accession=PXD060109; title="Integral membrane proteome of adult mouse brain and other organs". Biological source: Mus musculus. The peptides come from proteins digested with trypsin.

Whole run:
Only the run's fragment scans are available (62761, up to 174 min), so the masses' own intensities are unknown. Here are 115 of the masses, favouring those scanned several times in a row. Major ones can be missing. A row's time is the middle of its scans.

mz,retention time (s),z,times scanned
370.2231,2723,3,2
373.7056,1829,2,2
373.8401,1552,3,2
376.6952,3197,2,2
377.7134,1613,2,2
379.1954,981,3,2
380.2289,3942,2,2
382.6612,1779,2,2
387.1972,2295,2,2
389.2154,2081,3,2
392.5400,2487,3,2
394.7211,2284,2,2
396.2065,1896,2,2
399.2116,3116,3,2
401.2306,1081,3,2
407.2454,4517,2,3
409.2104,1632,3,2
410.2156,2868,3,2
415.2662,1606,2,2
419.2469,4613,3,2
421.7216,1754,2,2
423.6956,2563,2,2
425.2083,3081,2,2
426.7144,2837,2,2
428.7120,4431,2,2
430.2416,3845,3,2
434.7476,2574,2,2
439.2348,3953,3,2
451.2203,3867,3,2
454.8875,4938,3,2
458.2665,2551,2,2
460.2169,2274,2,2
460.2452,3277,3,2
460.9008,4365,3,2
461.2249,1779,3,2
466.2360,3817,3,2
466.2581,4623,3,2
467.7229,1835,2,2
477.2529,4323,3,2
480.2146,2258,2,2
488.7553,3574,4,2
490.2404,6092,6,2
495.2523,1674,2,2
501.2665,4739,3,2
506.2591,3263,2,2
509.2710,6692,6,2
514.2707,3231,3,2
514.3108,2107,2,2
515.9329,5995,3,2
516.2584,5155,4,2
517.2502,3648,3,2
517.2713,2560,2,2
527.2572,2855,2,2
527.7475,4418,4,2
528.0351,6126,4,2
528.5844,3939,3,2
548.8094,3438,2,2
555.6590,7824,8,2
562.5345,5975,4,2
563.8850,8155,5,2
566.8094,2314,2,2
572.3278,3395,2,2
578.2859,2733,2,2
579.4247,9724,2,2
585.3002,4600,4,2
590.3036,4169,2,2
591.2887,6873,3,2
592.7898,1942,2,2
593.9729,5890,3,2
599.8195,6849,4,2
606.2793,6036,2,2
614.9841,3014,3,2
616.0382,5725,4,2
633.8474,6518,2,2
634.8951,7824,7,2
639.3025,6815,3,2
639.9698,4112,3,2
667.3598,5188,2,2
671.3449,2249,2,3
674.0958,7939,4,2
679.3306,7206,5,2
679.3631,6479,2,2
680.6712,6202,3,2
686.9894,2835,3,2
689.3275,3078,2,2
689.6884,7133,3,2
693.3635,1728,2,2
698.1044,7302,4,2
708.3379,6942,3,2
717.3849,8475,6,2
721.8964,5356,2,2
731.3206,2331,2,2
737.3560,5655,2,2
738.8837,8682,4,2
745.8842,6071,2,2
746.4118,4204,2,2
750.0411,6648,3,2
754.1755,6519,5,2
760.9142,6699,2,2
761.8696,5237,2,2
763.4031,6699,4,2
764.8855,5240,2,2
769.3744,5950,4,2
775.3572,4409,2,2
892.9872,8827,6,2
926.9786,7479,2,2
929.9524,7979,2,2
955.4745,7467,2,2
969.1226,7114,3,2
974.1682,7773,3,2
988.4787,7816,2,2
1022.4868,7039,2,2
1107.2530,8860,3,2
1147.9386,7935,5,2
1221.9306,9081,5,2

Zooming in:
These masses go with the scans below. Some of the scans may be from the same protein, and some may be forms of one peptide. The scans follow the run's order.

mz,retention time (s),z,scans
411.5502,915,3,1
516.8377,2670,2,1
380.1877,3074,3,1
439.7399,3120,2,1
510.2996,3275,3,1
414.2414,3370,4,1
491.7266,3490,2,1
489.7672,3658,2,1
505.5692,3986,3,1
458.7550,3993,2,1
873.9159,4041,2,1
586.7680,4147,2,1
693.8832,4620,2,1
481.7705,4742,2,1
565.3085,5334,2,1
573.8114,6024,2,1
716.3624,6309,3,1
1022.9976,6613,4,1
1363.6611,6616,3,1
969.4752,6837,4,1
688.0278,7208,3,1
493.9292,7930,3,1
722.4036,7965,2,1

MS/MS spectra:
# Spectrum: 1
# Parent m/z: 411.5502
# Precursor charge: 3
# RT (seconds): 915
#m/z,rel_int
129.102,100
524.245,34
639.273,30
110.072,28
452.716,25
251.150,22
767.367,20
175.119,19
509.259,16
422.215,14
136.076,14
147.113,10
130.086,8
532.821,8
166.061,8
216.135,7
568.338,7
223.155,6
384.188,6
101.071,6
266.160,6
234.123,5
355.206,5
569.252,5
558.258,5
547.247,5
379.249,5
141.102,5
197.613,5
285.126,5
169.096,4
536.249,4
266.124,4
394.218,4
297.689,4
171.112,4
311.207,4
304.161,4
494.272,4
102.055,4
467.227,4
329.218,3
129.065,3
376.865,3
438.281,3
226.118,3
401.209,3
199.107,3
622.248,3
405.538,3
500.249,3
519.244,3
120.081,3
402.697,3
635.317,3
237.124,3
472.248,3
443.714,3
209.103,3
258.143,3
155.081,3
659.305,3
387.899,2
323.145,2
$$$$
Peptide: SKLHKN[Deamidated]GYER [almost certain, 99%]
Labelled peaks: 102.055: immonium E; 110.072: immonium H; 136.076: immonium Y; 175.119: y1; 199.107: b2-NH3; 216.135: b2; 223.155: int LH-CO; 251.150: int LH; 266.160: int HK; 297.689: b5^2; 304.161: y2; 311.207: b3-H2O; 329.218: b3; 355.206: b6^2; 384.188: y6^2; 443.714: y7-H2O^2; 452.716: y7^2; 467.227: y3; 494.272: int LHKN[Deamidated]; 500.249: y8-H2O^2; 509.259: y8^2; 524.245: y4; 622.248: y5-NH3; 639.273: y5; 767.367: y6

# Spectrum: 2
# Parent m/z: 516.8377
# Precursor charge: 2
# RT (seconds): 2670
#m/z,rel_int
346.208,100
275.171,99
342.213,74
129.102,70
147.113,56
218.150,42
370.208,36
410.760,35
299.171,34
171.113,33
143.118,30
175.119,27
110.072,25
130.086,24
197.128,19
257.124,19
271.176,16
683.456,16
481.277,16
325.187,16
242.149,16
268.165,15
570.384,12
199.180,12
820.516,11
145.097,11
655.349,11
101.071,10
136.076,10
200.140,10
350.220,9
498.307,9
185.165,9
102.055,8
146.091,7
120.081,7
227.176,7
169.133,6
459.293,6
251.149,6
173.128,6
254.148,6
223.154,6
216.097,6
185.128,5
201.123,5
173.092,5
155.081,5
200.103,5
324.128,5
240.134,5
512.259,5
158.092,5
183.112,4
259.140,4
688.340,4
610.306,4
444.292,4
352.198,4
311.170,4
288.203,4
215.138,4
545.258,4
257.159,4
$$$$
Peptide: VIHILRPGK [highly likely, 90%]
Labelled peaks: 110.072: immonium H; 129.102: y1-H2O; 130.086: y1-NH3; 147.113: y1; 185.165: a2; 350.220: b3; 410.760: y7^2; 683.456: y6; 820.516: y7

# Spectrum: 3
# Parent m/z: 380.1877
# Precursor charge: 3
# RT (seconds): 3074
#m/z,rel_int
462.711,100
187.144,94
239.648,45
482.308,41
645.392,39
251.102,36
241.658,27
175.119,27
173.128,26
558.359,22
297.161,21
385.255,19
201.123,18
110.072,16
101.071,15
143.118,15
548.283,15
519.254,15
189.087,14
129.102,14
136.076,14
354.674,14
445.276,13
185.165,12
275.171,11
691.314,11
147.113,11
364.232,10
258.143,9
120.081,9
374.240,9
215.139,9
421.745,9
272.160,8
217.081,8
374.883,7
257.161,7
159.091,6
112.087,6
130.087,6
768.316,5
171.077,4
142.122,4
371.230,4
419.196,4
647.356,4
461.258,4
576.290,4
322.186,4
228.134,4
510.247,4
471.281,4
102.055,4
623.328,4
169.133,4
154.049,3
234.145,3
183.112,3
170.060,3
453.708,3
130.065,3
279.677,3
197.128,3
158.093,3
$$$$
Peptide: TLSEDDFRR [almost certain, 99%]
Labelled peaks: 102.055: immonium E; 112.087: immonium R-NH3; 120.081: immonium F; 158.093: y1-NH3; 173.128: int LS-CO; 175.119: y1; 183.112: int LS-H2O; 187.144: a2; 189.087: int SE-CO; 197.128: b2-H2O; 201.123: int LS; 215.139: b2; 217.081: int SE; 239.648: y3^2; 297.161: y4^2; 354.674: y5^2; 419.196: y6^2; 453.708: y7-H2O^2; 461.258: y3-NH3; 462.711: y7^2; 510.247: y8-H2O^2; 519.254: y8^2; 576.290: y4-NH3; 691.314: y5-NH3

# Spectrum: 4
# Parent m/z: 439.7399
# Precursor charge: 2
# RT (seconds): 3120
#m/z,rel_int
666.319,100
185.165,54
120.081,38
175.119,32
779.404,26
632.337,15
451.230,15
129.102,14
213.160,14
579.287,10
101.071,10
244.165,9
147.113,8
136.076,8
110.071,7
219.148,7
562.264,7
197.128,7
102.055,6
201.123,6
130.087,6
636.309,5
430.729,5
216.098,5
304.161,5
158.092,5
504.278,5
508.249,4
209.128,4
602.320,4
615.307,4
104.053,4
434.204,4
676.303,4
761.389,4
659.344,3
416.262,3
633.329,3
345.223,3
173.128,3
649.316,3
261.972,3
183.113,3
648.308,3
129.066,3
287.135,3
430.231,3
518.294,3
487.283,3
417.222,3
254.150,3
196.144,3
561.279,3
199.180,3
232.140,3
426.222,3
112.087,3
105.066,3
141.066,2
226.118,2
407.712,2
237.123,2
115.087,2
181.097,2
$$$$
Peptide: VLSQFER [almost certain, 99%]
Labelled peaks: 101.071: immonium Q; 102.055: immonium E; 112.087: immonium R-NH3; 120.081: immonium F; 158.092: y1-NH3; 173.128: int LS-CO; 175.119: y1; 183.113: int LS-H2O; 185.165: a2; 201.123: int LS; 213.160: b2; 216.098: int SQ; 287.135: y2-NH3; 304.161: y2; 434.204: y3-NH3; 451.230: y3; 561.279: y4-H2O; 562.264: y4-NH3; 579.287: y4; 648.308: y5-H2O; 666.319: y5; 761.389: y6-H2O; 779.404: y6

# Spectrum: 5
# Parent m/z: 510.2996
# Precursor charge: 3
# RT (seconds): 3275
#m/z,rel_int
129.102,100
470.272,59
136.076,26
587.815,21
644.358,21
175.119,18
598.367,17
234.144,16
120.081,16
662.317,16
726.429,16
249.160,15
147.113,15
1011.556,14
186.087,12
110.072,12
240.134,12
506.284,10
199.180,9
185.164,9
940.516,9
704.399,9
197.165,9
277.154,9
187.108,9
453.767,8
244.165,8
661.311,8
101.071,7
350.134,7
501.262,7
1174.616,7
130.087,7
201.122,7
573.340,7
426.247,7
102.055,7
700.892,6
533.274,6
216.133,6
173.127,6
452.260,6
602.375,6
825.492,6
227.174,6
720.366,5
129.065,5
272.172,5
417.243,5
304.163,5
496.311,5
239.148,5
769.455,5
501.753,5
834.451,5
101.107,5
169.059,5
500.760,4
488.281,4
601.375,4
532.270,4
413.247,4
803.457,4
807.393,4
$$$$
Peptide: KLLYADVQKPTPR [almost certain, 99%]
Labelled peaks: 101.071: immonium Q; 101.107: a1; 136.076: immonium Y; 175.119: y1; 272.172: y2; 350.134: int YAD; 413.247: y7^2; 452.260: y4-H2O; 470.272: y4; 506.284: y9^2; 587.815: y10^2; 598.367: y5; 644.358: y11^2; 700.892: y12^2; 704.399: b6; 726.429: y6; 803.457: b7; 825.492: y7; 940.516: y8; 1011.556: y9; 1174.616: y10

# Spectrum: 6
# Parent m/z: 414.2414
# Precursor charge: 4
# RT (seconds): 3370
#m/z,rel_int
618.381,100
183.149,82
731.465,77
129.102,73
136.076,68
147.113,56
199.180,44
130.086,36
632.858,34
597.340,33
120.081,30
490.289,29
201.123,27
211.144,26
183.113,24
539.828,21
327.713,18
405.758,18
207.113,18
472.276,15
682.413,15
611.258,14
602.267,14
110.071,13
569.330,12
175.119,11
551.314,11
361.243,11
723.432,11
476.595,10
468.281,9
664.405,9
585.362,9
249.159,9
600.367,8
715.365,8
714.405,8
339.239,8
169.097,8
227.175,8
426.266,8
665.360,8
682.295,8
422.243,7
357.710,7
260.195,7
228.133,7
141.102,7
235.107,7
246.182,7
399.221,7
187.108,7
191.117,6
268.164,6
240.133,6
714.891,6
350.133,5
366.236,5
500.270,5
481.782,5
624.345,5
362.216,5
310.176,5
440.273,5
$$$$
Peptide: LLYADVQKPTPRPR [almost certain, 99%]
Labelled peaks: 136.076: immonium Y; 175.119: y1; 199.180: a2; 227.175: b2; 350.133: int YAD; 362.216: y6^2; 422.243: y11^3; 426.266: y7^2; 476.595: y12^3; 481.782: y8-NH3^2; 490.289: y8^2; 539.828: y9^2; 597.340: y10^2; 624.345: y11-NH3^2; 632.858: y11^2; 723.432: y6

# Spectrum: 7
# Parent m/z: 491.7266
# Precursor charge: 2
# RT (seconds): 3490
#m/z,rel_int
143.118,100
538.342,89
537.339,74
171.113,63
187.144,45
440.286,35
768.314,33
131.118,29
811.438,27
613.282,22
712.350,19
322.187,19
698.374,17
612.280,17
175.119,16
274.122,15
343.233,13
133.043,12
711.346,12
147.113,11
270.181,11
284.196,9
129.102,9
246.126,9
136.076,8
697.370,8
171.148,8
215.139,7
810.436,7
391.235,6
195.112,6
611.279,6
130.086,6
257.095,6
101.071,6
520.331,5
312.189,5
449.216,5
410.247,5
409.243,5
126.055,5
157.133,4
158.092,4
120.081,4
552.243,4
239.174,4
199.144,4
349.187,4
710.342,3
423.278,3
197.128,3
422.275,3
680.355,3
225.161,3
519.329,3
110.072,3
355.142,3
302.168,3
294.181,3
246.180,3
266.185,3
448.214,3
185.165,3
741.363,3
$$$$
Peptide: TLSEDDFR [almost certain, 98%]
Labelled peaks: 120.081: immonium F; 158.092: y1-NH3; 175.119: y1; 187.144: a2; 197.128: b2-H2O; 215.139: b2; 302.168: b3; 322.187: y2; 552.243: y4; 768.314: y6
Probably mixed in: AVLC[Carbamidomethyl]PPPVK/2 at m/z 490.78, with 147.113: y1; 171.113: b2; 246.180: y2; 284.196: b3; 343.233: y3; 440.286: y4; 537.339: y5; 697.370: y6

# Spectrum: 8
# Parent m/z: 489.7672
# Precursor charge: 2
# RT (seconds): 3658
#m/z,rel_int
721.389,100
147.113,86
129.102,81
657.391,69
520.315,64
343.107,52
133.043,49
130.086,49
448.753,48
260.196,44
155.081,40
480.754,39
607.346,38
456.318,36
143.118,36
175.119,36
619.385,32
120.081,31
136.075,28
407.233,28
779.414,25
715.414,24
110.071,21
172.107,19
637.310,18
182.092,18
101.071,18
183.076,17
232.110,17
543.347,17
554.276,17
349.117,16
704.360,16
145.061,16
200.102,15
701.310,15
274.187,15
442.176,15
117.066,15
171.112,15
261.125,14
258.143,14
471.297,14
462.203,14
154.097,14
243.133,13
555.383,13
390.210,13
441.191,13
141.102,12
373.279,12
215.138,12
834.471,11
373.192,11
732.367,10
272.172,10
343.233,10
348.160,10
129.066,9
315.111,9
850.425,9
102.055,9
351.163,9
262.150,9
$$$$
Peptide: SGINSM[Oxidation]LLK [almost certain, 99%]
Labelled peaks: 117.066: a2; 129.102: y1-H2O; 130.086: y1-NH3; 145.061: b2; 147.113: y1; 258.143: b3; 260.196: y2; 348.160: int SM[Oxidation]L; 349.117: int NSM[Oxidation]; 373.279: y3; 456.318: y4-CH4SO; 462.203: int INSM[Oxidation]; 520.315: y4; 543.347: y5-CH4SO; 607.346: y5; 657.391: y6-CH4SO; 704.360: y6-NH3; 721.389: y6; 834.471: y7

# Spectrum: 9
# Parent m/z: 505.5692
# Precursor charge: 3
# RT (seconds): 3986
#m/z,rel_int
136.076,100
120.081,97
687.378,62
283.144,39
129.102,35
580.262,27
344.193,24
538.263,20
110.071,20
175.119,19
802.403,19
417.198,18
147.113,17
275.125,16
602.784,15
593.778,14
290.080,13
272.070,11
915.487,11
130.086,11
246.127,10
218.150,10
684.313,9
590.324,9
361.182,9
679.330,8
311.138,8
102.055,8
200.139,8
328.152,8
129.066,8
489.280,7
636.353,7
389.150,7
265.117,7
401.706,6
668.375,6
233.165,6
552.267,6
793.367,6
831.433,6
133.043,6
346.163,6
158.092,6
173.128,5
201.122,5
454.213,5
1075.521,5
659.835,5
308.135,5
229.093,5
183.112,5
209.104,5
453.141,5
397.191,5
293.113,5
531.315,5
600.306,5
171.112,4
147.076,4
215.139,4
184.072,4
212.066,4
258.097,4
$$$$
Peptide: FYEC[Carbamidomethyl]IDPTKGER [almost certain, 99%]
Labelled peaks: 102.055: immonium E; 120.081: immonium F; 133.043: immonium C(cam); 136.076: immonium Y; 158.092: y1-NH3; 175.119: y1; 265.117: int YE-CO; 272.070: int EC[Carbamidomethyl]-H2O; 283.144: a2; 290.080: int EC[Carbamidomethyl]; 293.113: int YE; 311.138: b2; 344.193: y6^2; 361.182: y3; 389.150: int C[Carbamidomethyl]ID; 401.706: y7^2; 453.141: int YEC[Carbamidomethyl]; 489.280: y4; 538.263: y9^2; 590.324: y5; 593.778: y10-H2O^2; 602.784: y10^2; 684.313: y11^2; 687.378: y6; 802.403: y7; 915.487: y8; 1075.521: y9

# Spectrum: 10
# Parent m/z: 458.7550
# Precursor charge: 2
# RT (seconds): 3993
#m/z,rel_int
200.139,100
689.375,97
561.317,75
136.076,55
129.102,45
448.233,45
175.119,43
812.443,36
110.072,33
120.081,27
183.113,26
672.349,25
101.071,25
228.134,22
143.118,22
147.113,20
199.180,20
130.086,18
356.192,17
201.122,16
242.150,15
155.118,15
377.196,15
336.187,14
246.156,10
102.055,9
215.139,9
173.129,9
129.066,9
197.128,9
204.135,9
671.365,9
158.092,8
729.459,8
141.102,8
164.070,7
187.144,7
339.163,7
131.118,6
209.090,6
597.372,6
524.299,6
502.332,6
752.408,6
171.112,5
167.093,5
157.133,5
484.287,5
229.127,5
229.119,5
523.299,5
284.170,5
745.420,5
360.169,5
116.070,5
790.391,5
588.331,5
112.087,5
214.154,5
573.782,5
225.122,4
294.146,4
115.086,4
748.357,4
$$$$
Peptide: NLQLAMAR [almost certain, 99%]
Labelled peaks: 101.071: immonium Q; 112.087: immonium R-NH3; 158.092: y1-NH3; 175.119: y1; 200.139: a2; 214.154: int LQ-CO; 228.134: b2; 229.127: y2-NH3; 242.150: int LQ; 246.156: y2; 339.163: b3-NH3; 356.192: b3; 360.169: y3-NH3; 377.196: y3; 448.233: y4; 561.317: y5; 672.349: y6-NH3; 689.375: y6

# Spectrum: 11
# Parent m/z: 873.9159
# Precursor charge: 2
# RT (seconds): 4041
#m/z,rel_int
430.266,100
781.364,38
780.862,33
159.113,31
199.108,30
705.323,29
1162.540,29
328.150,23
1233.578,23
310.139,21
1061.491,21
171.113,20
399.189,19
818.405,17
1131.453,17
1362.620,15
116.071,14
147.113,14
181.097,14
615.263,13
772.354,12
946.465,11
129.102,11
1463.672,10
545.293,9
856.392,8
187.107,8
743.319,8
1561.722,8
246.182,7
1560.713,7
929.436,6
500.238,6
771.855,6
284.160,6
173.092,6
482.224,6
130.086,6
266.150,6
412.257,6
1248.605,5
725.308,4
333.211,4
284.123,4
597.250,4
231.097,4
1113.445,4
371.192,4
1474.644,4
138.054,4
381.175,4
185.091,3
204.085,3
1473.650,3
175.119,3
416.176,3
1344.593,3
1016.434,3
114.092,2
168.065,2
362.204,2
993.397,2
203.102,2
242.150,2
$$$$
Peptide: SVPTEATDQIC[Carbamidomethyl]DPSVK [almost certain, 99%]
Labelled peaks: 129.102: y1-H2O; 130.086: y1-NH3; 147.113: y1; 159.113: a2; 171.113: int PT-CO; 173.092: int AT; 181.097: int PT-H2O; 185.091: int PS; 187.107: b2; 199.108: int PT; 203.102: int TE-CO; 231.097: int TE; 242.150: int QI; 246.182: y2; 266.150: b3-H2O; 284.160: b3; 310.139: int PTE-H2O; 328.150: int PTE; 333.211: y3; 399.189: int PTEA; 412.257: y4-H2O; 416.176: int ATDQ; 430.266: y4; 500.238: int PTEAT; 545.293: y5; 615.263: int PTEATD; 705.323: y6; 771.855: y14-H2O^2; 772.354: y14-NH3^2; 780.862: y14^2; 781.364: y14^2 isotope; 818.405: y7; 946.465: y8; 1061.491: y9; 1162.540: y10; 1233.578: y11; 1362.620: y12; 1463.672: y13; 1560.713: y14; 1561.722: y14 isotope

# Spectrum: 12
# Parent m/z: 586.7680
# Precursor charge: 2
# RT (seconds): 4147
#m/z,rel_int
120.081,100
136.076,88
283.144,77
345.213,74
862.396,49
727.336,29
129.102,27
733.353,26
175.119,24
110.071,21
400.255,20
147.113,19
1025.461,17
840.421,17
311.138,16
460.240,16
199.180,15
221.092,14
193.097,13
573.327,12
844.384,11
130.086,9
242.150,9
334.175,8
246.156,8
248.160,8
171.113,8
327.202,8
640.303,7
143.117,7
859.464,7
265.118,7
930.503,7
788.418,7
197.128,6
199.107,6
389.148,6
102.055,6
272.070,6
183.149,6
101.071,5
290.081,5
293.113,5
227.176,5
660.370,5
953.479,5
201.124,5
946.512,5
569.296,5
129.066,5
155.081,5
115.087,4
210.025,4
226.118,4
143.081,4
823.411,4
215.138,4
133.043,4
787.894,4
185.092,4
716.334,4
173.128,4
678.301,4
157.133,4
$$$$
Against scan 9, this peptide measures about 342.16 Da lighter. The peaks in common include scan 9's b2. Shifted by that mass: that scan's y4 to 147.113 (y1 here), y5 to 248.160 (y2 here), y6 to 345.213 (y3 here), y7 to 460.240 (y4 here), y8 to 573.327 (y5 here).
Peptide: FYEC[Carbamidomethyl]IDPTK [almost certain, 99%]
Labelled peaks: 102.055: immonium E; 120.081: immonium F; 129.102: y1-H2O; 130.086: y1-NH3; 133.043: immonium C(cam); 136.076: immonium Y; 147.113: y1; 171.113: int PT-CO; 199.107: int PT; 248.160: y2; 265.118: int YE-CO; 272.070: int EC[Carbamidomethyl]-H2O; 283.144: a2; 290.081: int EC[Carbamidomethyl]; 293.113: int YE; 311.138: b2; 327.202: y3-H2O; 345.213: y3; 389.148: int C[Carbamidomethyl]ID; 460.240: y4; 573.327: y5; 716.334: y6-NH3; 733.353: y6; 844.384: y7-H2O; 862.396: y7; 1025.461: y8

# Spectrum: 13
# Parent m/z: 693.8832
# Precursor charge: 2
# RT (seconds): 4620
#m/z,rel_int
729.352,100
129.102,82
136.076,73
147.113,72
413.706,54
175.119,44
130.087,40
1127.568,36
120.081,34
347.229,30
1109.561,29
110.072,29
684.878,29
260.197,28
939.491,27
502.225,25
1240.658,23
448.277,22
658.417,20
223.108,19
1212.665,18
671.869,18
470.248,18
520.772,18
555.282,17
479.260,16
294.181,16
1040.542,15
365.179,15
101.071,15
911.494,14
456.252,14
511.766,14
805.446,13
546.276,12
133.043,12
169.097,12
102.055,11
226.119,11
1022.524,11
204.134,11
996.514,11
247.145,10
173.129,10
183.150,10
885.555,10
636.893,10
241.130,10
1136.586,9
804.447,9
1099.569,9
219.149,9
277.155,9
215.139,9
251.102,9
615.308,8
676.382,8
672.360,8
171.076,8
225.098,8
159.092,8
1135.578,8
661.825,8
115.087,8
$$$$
Peptide: TREDLNPLTSIK [almost certain, 99%]
Labelled peaks: 102.055: immonium E; 129.102: y1-H2O; 130.087: y1-NH3; 147.113: y1; 215.139: int LT; 241.130: b2-NH3; 260.197: y2; 347.229: y3; 365.179: b6^2; 413.706: b7^2; 448.277: y4; 470.248: b8^2; 502.225: b4; 511.766: b9-H2O^2; 520.772: b9^2; 555.282: b10-H2O^2; 615.308: b5; 658.417: y6; 684.878: prec-H2O^2; 729.352: b6; 911.494: a8; 939.491: b8; 1022.524: b9-H2O; 1040.542: b9; 1099.569: a10; 1109.561: b10-H2O; 1127.568: b10; 1212.665: a11; 1240.658: b11

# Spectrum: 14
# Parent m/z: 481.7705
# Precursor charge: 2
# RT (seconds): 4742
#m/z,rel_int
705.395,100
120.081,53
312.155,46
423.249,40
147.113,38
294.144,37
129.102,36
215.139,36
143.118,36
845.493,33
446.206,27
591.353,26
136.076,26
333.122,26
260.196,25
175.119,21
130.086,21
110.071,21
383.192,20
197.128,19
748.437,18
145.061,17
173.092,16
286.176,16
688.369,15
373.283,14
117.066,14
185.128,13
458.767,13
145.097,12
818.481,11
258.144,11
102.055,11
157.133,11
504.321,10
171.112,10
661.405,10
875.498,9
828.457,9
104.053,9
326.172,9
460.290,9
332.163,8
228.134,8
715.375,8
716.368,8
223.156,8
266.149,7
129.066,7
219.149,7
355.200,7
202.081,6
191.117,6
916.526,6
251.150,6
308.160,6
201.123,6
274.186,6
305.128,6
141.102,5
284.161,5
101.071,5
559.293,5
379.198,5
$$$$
Compared with scan 8, this peptide measures about 15.99 Da lighter. The peaks in common include that scan's b2, b3, y1, y2 and y3. Moved by the same mass: scan 8's y4 to 504.321, y5 to 591.353, y6 to 705.395, y7 to 818.481.
Peptide: SGINSMLLK [almost certain, 99%]
Labelled peaks: 104.053: immonium M; 117.066: a2; 129.102: y1-H2O; 130.086: y1-NH3; 145.061: b2; 147.113: y1; 258.144: b3; 260.196: y2; 332.163: int SML; 333.122: int NSM; 373.283: y3; 446.206: int INSM; 504.321: y4; 591.353: y5; 688.369: y6-NH3; 705.395: y6; 818.481: y7; 875.498: y8

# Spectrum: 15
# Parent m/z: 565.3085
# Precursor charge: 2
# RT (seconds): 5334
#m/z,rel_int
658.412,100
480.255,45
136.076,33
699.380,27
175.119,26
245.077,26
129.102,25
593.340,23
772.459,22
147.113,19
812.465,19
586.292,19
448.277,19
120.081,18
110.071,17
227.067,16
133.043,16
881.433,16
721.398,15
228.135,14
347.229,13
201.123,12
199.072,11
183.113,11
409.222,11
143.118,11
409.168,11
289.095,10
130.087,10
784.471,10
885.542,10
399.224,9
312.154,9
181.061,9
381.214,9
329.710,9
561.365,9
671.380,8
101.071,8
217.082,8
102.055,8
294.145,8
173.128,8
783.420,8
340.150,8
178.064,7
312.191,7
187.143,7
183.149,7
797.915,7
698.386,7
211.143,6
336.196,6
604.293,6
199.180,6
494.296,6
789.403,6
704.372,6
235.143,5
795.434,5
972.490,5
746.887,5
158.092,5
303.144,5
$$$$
Against scan 13, this peptide measures about 257.15 Da lighter. Recurring here: scan 13's y1, y3, y4 and y6. Shifted by that mass: that scan's b4 to 245.077 (b2 here).
Peptide: EDLNPLTSIK [almost certain, 99%]
Labelled peaks: 102.055: a1; 129.102: y1-H2O; 130.087: y1-NH3; 147.113: y1; 217.082: a2; 227.067: b2-H2O; 245.077: b2; 312.191: int PLT; 329.710: y6^2; 340.150: b3-H2O; 347.229: y3; 399.224: int PLTS; 448.277: y4; 561.365: y5; 658.412: y6; 772.459: y7; 885.542: y8

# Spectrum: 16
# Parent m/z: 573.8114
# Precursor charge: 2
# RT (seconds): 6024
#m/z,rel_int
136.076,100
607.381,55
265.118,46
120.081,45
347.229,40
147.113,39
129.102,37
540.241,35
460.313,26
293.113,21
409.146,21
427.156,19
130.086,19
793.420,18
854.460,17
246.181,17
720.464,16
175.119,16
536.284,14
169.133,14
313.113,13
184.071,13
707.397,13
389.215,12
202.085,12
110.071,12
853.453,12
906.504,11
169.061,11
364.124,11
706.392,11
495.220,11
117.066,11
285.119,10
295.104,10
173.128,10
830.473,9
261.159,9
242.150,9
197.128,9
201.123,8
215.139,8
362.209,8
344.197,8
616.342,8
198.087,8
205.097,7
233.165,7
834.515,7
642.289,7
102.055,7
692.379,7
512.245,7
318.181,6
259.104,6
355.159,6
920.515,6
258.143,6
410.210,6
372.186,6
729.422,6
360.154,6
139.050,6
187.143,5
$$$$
Peptide: [Gln->pyro-Glu]-QGGSNIFITVK [almost certain, 99%]
Labelled peaks: 120.081: immonium F; 129.102: y1-H2O; 130.086: y1-NH3; 147.113: y1; 169.061: b2; 198.087: a3; 246.181: y2; 259.104: int GSN; 285.119: a4; 295.104: b4-H2O; 313.113: b4; 344.197: int FIT-H2O; 347.229: y3; 362.209: int FIT; 372.186: int GSNI; 409.146: b5-H2O; 427.156: b5; 460.313: y4; 512.245: a6; 540.241: b6; 607.381: y5; 720.464: y6; 834.515: y7

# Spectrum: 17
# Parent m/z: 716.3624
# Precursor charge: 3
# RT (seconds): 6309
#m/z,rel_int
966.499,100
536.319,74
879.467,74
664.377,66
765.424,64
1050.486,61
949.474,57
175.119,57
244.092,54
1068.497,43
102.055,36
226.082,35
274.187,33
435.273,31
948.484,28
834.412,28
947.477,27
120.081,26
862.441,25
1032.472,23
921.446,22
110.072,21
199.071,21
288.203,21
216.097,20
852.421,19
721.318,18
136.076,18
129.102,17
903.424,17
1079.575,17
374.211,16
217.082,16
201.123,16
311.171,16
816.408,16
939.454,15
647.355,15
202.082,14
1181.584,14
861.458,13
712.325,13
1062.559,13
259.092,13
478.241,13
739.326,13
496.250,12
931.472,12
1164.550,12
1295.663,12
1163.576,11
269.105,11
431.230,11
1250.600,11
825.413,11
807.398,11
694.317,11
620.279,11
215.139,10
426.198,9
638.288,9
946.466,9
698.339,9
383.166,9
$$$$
Peptide: ENISGHTLSELSNTQTFLR [almost certain, 99%]
Labelled peaks: 102.055: a1; 110.072: immonium H; 120.081: immonium F; 175.119: y1; 199.071: int SE-H2O; 201.123: int IS; 202.082: int SN; 215.139: int TL; 216.097: a2; 217.082: int SE; 226.082: b2-H2O; 244.092: b2; 288.203: y2; 374.211: y6-H2O^2; 383.166: int SGHT; 426.198: b4-H2O; 431.230: y7-H2O^2; 435.273: y3; 536.319: y4; 620.279: b6-H2O; 638.288: b6; 647.355: y5-NH3; 664.377: y5; 765.424: y6; 834.412: b8-H2O; 852.421: b8; 861.458: y7-H2O; 862.441: y7-NH3; 879.467: y7; 921.446: b9-H2O; 939.454: b9; 948.484: y8-H2O; 949.474: y8-NH3; 966.499: y8; 1050.486: b10-H2O; 1062.559: y9-NH3; 1068.497: b10; 1079.575: y9; 1163.576: b11-H2O; 1164.550: b11-NH3; 1181.584: b11; 1250.600: b12-H2O; 1295.663: y11

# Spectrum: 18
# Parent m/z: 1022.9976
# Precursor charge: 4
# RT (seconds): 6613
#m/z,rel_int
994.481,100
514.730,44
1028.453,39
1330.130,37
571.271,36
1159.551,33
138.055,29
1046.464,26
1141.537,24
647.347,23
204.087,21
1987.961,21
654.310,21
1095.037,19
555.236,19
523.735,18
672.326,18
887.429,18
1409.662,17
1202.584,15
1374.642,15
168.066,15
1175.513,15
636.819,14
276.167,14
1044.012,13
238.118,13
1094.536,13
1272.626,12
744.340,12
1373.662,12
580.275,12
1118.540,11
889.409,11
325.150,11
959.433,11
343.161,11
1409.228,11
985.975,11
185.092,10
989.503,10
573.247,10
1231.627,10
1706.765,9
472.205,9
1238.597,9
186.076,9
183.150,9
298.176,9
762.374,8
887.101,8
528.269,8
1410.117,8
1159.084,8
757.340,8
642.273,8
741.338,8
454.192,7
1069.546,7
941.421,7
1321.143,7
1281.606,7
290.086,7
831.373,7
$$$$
Peptide: TPVTESESQSLIASPSASETVPIASGESDIENLDNKETR [highly likely, 90%]; alternatively PTVTESESQSLIASPSASETVPIASGESDIENLDNKETR [less likely, 5%]
Labelled peaks for the leading candidate: 185.092: int SP; 276.167: y2; 298.176: b3; 343.161: int NLD; 472.205: int DIEN; 528.269: b5; 573.247: int PSASET; 647.347: y5; 744.340: b7; 762.374: y6; 831.373: b8; 887.101: y25^3; 887.429: y25^3 isotope; 889.409: y16^2; 941.421: b9-H2O; 959.433: b9; 985.975: y18-NH3^2; 989.503: y8; 994.481: y18^2; 1028.453: b10-H2O; 1044.012: y19^2; 1046.464: b10; 1094.536: y20^2; 1095.037: y20^2 isotope; 1118.540: y9; 1141.537: b11-H2O; 1159.551: b11; 1202.584: y22^2; 1231.627: y10; 1272.626: b12; 1281.606: y24^2; 1321.143: y25-H2O^2; 1330.130: y25^2; 1373.662: y26^2; 1706.765: y15; 1987.961: y18

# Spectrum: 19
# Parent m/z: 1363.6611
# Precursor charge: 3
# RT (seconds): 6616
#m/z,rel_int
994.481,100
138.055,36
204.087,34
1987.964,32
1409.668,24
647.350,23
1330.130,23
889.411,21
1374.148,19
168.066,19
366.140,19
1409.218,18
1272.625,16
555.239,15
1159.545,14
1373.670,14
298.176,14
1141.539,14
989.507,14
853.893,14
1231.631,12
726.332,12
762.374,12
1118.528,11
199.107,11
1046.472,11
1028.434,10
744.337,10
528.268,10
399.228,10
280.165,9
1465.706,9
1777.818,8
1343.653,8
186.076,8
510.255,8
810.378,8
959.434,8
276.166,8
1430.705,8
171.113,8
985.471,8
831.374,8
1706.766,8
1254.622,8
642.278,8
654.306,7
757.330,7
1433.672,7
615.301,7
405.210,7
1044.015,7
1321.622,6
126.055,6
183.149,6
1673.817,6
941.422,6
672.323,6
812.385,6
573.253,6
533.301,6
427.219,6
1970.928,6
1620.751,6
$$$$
The same neutral mass as scan 18, at another charge and at about the same time. The peaks in common include that scan's y10, y15, y16^2, y18, y18^2, y19^2, y25^2 and y26^2.
Peptide: TPVTESESQSLIASPSASETVPIASGESDIENLDNKETR [almost certain, 99%]
Labelled peaks: 171.113: a2; 199.107: b2; 276.166: y2; 280.165: b3-H2O; 298.176: b3; 399.228: b4; 405.210: y3; 427.219: int PVTE; 510.255: b5-H2O; 528.268: b5; 533.301: y4; 573.253: int PSASET; 615.301: b6; 647.350: y5; 726.332: b7-H2O; 744.337: b7; 762.374: y6; 810.378: y14^2; 831.374: b8; 853.893: y15^2; 889.411: y16^2; 941.422: b9-H2O; 959.434: b9; 985.471: y18-H2O^2; 989.507: y8; 994.481: y18^2; 1028.434: b10-H2O; 1044.015: y19^2; 1046.472: b10; 1118.528: y9; 1141.539: b11-H2O; 1159.545: b11; 1231.631: y10; 1254.622: b12-H2O; 1272.625: b12; 1321.622: y25-NH3^2; 1330.130: y25^2; 1343.653: b13; 1373.670: y26^2; 1430.705: b14; 1433.672: y12; 1465.706: y28^2; 1706.766: y15; 1777.818: y16; 1970.928: y18-NH3; 1987.964: y18

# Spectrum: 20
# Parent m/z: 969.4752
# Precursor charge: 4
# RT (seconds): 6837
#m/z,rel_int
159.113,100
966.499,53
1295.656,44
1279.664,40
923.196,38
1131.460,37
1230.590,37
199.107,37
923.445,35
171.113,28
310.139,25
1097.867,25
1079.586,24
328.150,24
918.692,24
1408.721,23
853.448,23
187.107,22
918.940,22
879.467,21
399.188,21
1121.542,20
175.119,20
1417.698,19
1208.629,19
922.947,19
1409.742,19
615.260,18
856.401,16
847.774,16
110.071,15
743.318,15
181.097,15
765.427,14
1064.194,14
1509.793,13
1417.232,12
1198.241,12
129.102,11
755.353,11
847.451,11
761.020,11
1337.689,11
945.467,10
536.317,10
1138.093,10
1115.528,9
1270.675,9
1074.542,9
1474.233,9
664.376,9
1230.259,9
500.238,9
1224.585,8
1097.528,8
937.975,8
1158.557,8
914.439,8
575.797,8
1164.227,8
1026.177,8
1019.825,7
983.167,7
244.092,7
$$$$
Compared with scan 17, the neutral mass is about 1727.81 Da heavier. Shared peaks include that scan's y1, y4, y5, y6, y7, y8, y9 and y11.
Peptide: SVPTEATDQIC[Carbamidomethyl]DPSVKENISGHTLSELSNTQTFLR [highly likely, 90%]
Labelled peaks: 110.071: immonium H; 159.113: a2; 171.113: int PT-CO; 175.119: y1; 181.097: int PT-H2O; 187.107: b2; 199.107: int PT; 244.092: int DQ; 310.139: int PTE-H2O; 328.150: int PTE; 399.188: int PTEA; 500.238: int PTEAT; 536.317: y4; 615.260: int PTEATD; 664.376: y5; 765.427: y6; 853.448: y23^3; 856.401: b16-NH3^2; 879.467: y7; 922.947: y33^4; 923.196: y33^4 isotope; 923.445: y33^4 2nd isotope; 966.499: y8; 1079.586: y9; 1097.528: y29^3; 1097.867: y29^3 isotope; 1138.093: y20^2; 1164.227: y31^3; 1208.629: y10; 1230.259: y33^3; 1230.590: y33^3 isotope; 1270.675: y23-H2O^2; 1279.664: y23^2; 1295.656: y11; 1509.793: y13

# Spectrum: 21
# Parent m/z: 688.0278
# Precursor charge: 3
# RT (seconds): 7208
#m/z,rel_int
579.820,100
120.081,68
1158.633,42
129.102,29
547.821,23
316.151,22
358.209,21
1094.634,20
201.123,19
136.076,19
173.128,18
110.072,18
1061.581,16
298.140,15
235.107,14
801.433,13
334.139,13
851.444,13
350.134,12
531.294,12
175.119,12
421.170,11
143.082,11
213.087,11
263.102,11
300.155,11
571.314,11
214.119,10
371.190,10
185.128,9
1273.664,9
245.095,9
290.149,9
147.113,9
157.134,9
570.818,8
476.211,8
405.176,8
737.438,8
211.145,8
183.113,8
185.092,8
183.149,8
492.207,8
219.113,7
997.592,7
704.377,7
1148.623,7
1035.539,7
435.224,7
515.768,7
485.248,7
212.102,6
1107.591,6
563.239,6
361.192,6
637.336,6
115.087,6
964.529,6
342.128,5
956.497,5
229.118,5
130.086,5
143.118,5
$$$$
Peptide: LSDFAAALDPPLFM[Oxidation]AKPNK [almost certain, 99%]
Labelled peaks: 115.087: int AA-CO; 120.081: immonium F; 129.102: y1-H2O; 130.086: y1-NH3; 143.082: int AA; 147.113: y1; 157.134: int AL-CO; 173.128: a2; 183.113: b2-H2O; 183.149: int PL-CO; 185.092: int DP-CO; 185.128: int AL; 201.123: b2; 211.145: int PL; 212.102: int PN; 213.087: int DP; 214.119: int AAA; 219.113: int FA; 229.118: int LD; 235.107: int DF-CO; 263.102: int DF; 290.149: int FAA; 298.140: b3-H2O; 300.155: int ALD; 316.151: b3; 334.139: int DFA; 350.134: int SDF; 358.209: y3; 371.190: int AALD; 405.176: int DFAA; 421.170: int SDFA; 531.294: y9^2; 547.821: y10-CH4SO^2; 579.820: y10^2; 637.336: y11^2; 704.377: y6; 851.444: y7; 964.529: y8; 1061.581: y9; 1094.634: y10-CH4SO; 1158.633: y10; 1273.664: y11

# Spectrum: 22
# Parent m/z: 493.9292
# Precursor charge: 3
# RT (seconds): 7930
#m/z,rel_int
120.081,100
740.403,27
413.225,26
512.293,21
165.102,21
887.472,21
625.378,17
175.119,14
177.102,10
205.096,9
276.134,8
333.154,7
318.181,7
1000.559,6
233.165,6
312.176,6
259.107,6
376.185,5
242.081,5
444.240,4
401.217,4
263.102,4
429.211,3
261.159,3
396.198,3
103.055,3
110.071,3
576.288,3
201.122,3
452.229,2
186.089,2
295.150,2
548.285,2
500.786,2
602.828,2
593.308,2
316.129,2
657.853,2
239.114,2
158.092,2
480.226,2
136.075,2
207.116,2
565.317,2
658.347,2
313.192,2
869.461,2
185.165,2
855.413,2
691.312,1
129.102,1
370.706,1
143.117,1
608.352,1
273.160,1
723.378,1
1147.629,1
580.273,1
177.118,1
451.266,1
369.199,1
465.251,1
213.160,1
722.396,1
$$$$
Peptide: FQGFLFDLVTHR [almost certain, 99%]
Labelled peaks: 110.071: immonium H; 120.081: immonium F; 158.092: y1-NH3; 175.119: y1; 177.102: int GF-CO; 185.165: int LV-CO; 186.089: int QG; 201.122: int VT; 205.096: int GF; 207.116: y3^2; 213.160: int LV; 233.165: int FL-CO; 239.114: int TH; 259.107: b2-NH3; 261.159: int FL; 263.102: int FD; 276.134: b2; 295.150: y2-NH3; 312.176: y2; 313.192: y5^2; 316.129: b3-NH3; 318.181: int GFL; 333.154: b3; 370.706: y6^2; 376.185: int LFD; 396.198: y3-NH3; 413.225: y3; 444.240: y7^2; 451.266: int LVTH; 452.229: a4; 465.251: int GFLF; 480.226: b4; 500.786: y8^2; 512.293: y4; 565.317: y9-H2O^2; 576.288: b5-NH3; 593.308: b5; 602.828: y10^2; 608.352: y5-NH3; 625.378: y5; 657.853: y11-H2O^2; 658.347: y11-NH3^2; 722.396: y6-H2O; 723.378: y6-NH3; 740.403: y6; 855.413: b7; 869.461: y7-H2O; 887.472: y7; 1000.559: y8; 1147.629: y9

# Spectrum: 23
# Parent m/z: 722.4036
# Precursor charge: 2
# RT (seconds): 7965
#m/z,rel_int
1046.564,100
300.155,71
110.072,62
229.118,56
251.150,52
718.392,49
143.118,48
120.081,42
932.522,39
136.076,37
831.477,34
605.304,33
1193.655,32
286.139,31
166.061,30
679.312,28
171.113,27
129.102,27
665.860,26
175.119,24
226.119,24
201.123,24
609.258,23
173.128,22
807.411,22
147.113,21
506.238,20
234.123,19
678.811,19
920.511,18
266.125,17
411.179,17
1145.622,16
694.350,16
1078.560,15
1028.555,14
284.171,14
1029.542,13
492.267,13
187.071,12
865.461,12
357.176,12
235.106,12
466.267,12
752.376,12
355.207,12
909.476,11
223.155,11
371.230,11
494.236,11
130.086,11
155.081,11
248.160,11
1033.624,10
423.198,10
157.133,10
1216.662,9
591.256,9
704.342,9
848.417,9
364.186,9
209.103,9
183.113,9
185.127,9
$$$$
Peptide: IHC[Carbamidomethyl]LDILLAFTK [almost certain, 99%]
Labelled peaks: 110.072: immonium H; 120.081: immonium F; 129.102: y1-H2O; 130.086: y1-NH3; 147.113: y1; 223.155: a2; 248.160: y2; 251.150: b2; 411.179: b3; 466.267: y4; 665.860: y11^2; 752.376: b6; 865.461: b7; 1033.624: y9; 1193.655: y10
Probably mixed in: LDAVNTLLVMAER/2 at m/z 722.89, with 175.119: y1; 229.118: b2; 300.155: b3; 506.238: y4; 605.304: y5; 718.392: y6; 831.477: y7; 932.522: y8; 1046.564: y9; 1216.662: y11

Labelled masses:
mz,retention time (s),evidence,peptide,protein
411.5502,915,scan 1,SKLHKN[Deamidated]GYER,Scn7a
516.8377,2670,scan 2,VIHILRPGK,Scn7a
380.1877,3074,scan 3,TLSEDDFRR,Scn7a
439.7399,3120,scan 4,VLSQFER,Scn7a
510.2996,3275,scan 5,KLLYADVQKPTPR,Scn7a
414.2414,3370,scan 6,LLYADVQKPTPRPR,Scn7a
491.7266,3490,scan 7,TLSEDDFR,Scn7a
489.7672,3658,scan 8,SGINSM[Oxidation]LLK,Scn7a
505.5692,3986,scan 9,FYEC[Carbamidomethyl]IDPTKGER,Scn7a
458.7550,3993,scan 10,NLQLAMAR,Scn7a
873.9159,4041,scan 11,SVPTEATDQIC[Carbamidomethyl]DPSVK,Scn7a
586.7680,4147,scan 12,FYEC[Carbamidomethyl]IDPTK,Scn7a
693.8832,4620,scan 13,TREDLNPLTSIK,Scn7a
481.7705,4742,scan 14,SGINSMLLK,Scn7a
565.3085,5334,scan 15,EDLNPLTSIK,Scn7a
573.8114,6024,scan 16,[Gln->pyro-Glu]-QGGSNIFITVK,Scn7a
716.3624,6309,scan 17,ENISGHTLSELSNTQTFLR,Scn7a
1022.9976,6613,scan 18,TPVTESESQSLIASPSASETVPIASGESDIENLDNKETR,Scn7a
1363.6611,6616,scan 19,TPVTESESQSLIASPSASETVPIASGESDIENLDNKETR,Scn7a
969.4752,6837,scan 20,SVPTEATDQIC[Carbamidomethyl]DPSVKENISGHTLSELSNTQTFLR,Scn7a
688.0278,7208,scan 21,LSDFAAALDPPLFM[Oxidation]AKPNK,Scn7a
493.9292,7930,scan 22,FQGFLFDLVTHR,Scn7a
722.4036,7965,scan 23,IHC[Carbamidomethyl]LDILLAFTK,Scn7a

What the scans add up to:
- Scans 1, 2, 3, 4, 5, 6, 7, 8, 9, 10, 11, 12, 13, 14, 15, 16, 17, 18, 19, 20, 21, 22 and 23: 21 peptides of Sodium channel protein type 7 subunit alpha (Scn7a, B1AYL1). These scans cover residues 746-753, 756-764, 771-805, 816-854, 894-903, 1019-1030, 1037-1043, 1084-1095, 1203-1213, 1223-1237, 1240-1251, 1353-1361, 1509-1517, 1538-1556 and 1572-1583 of its 1681 residues.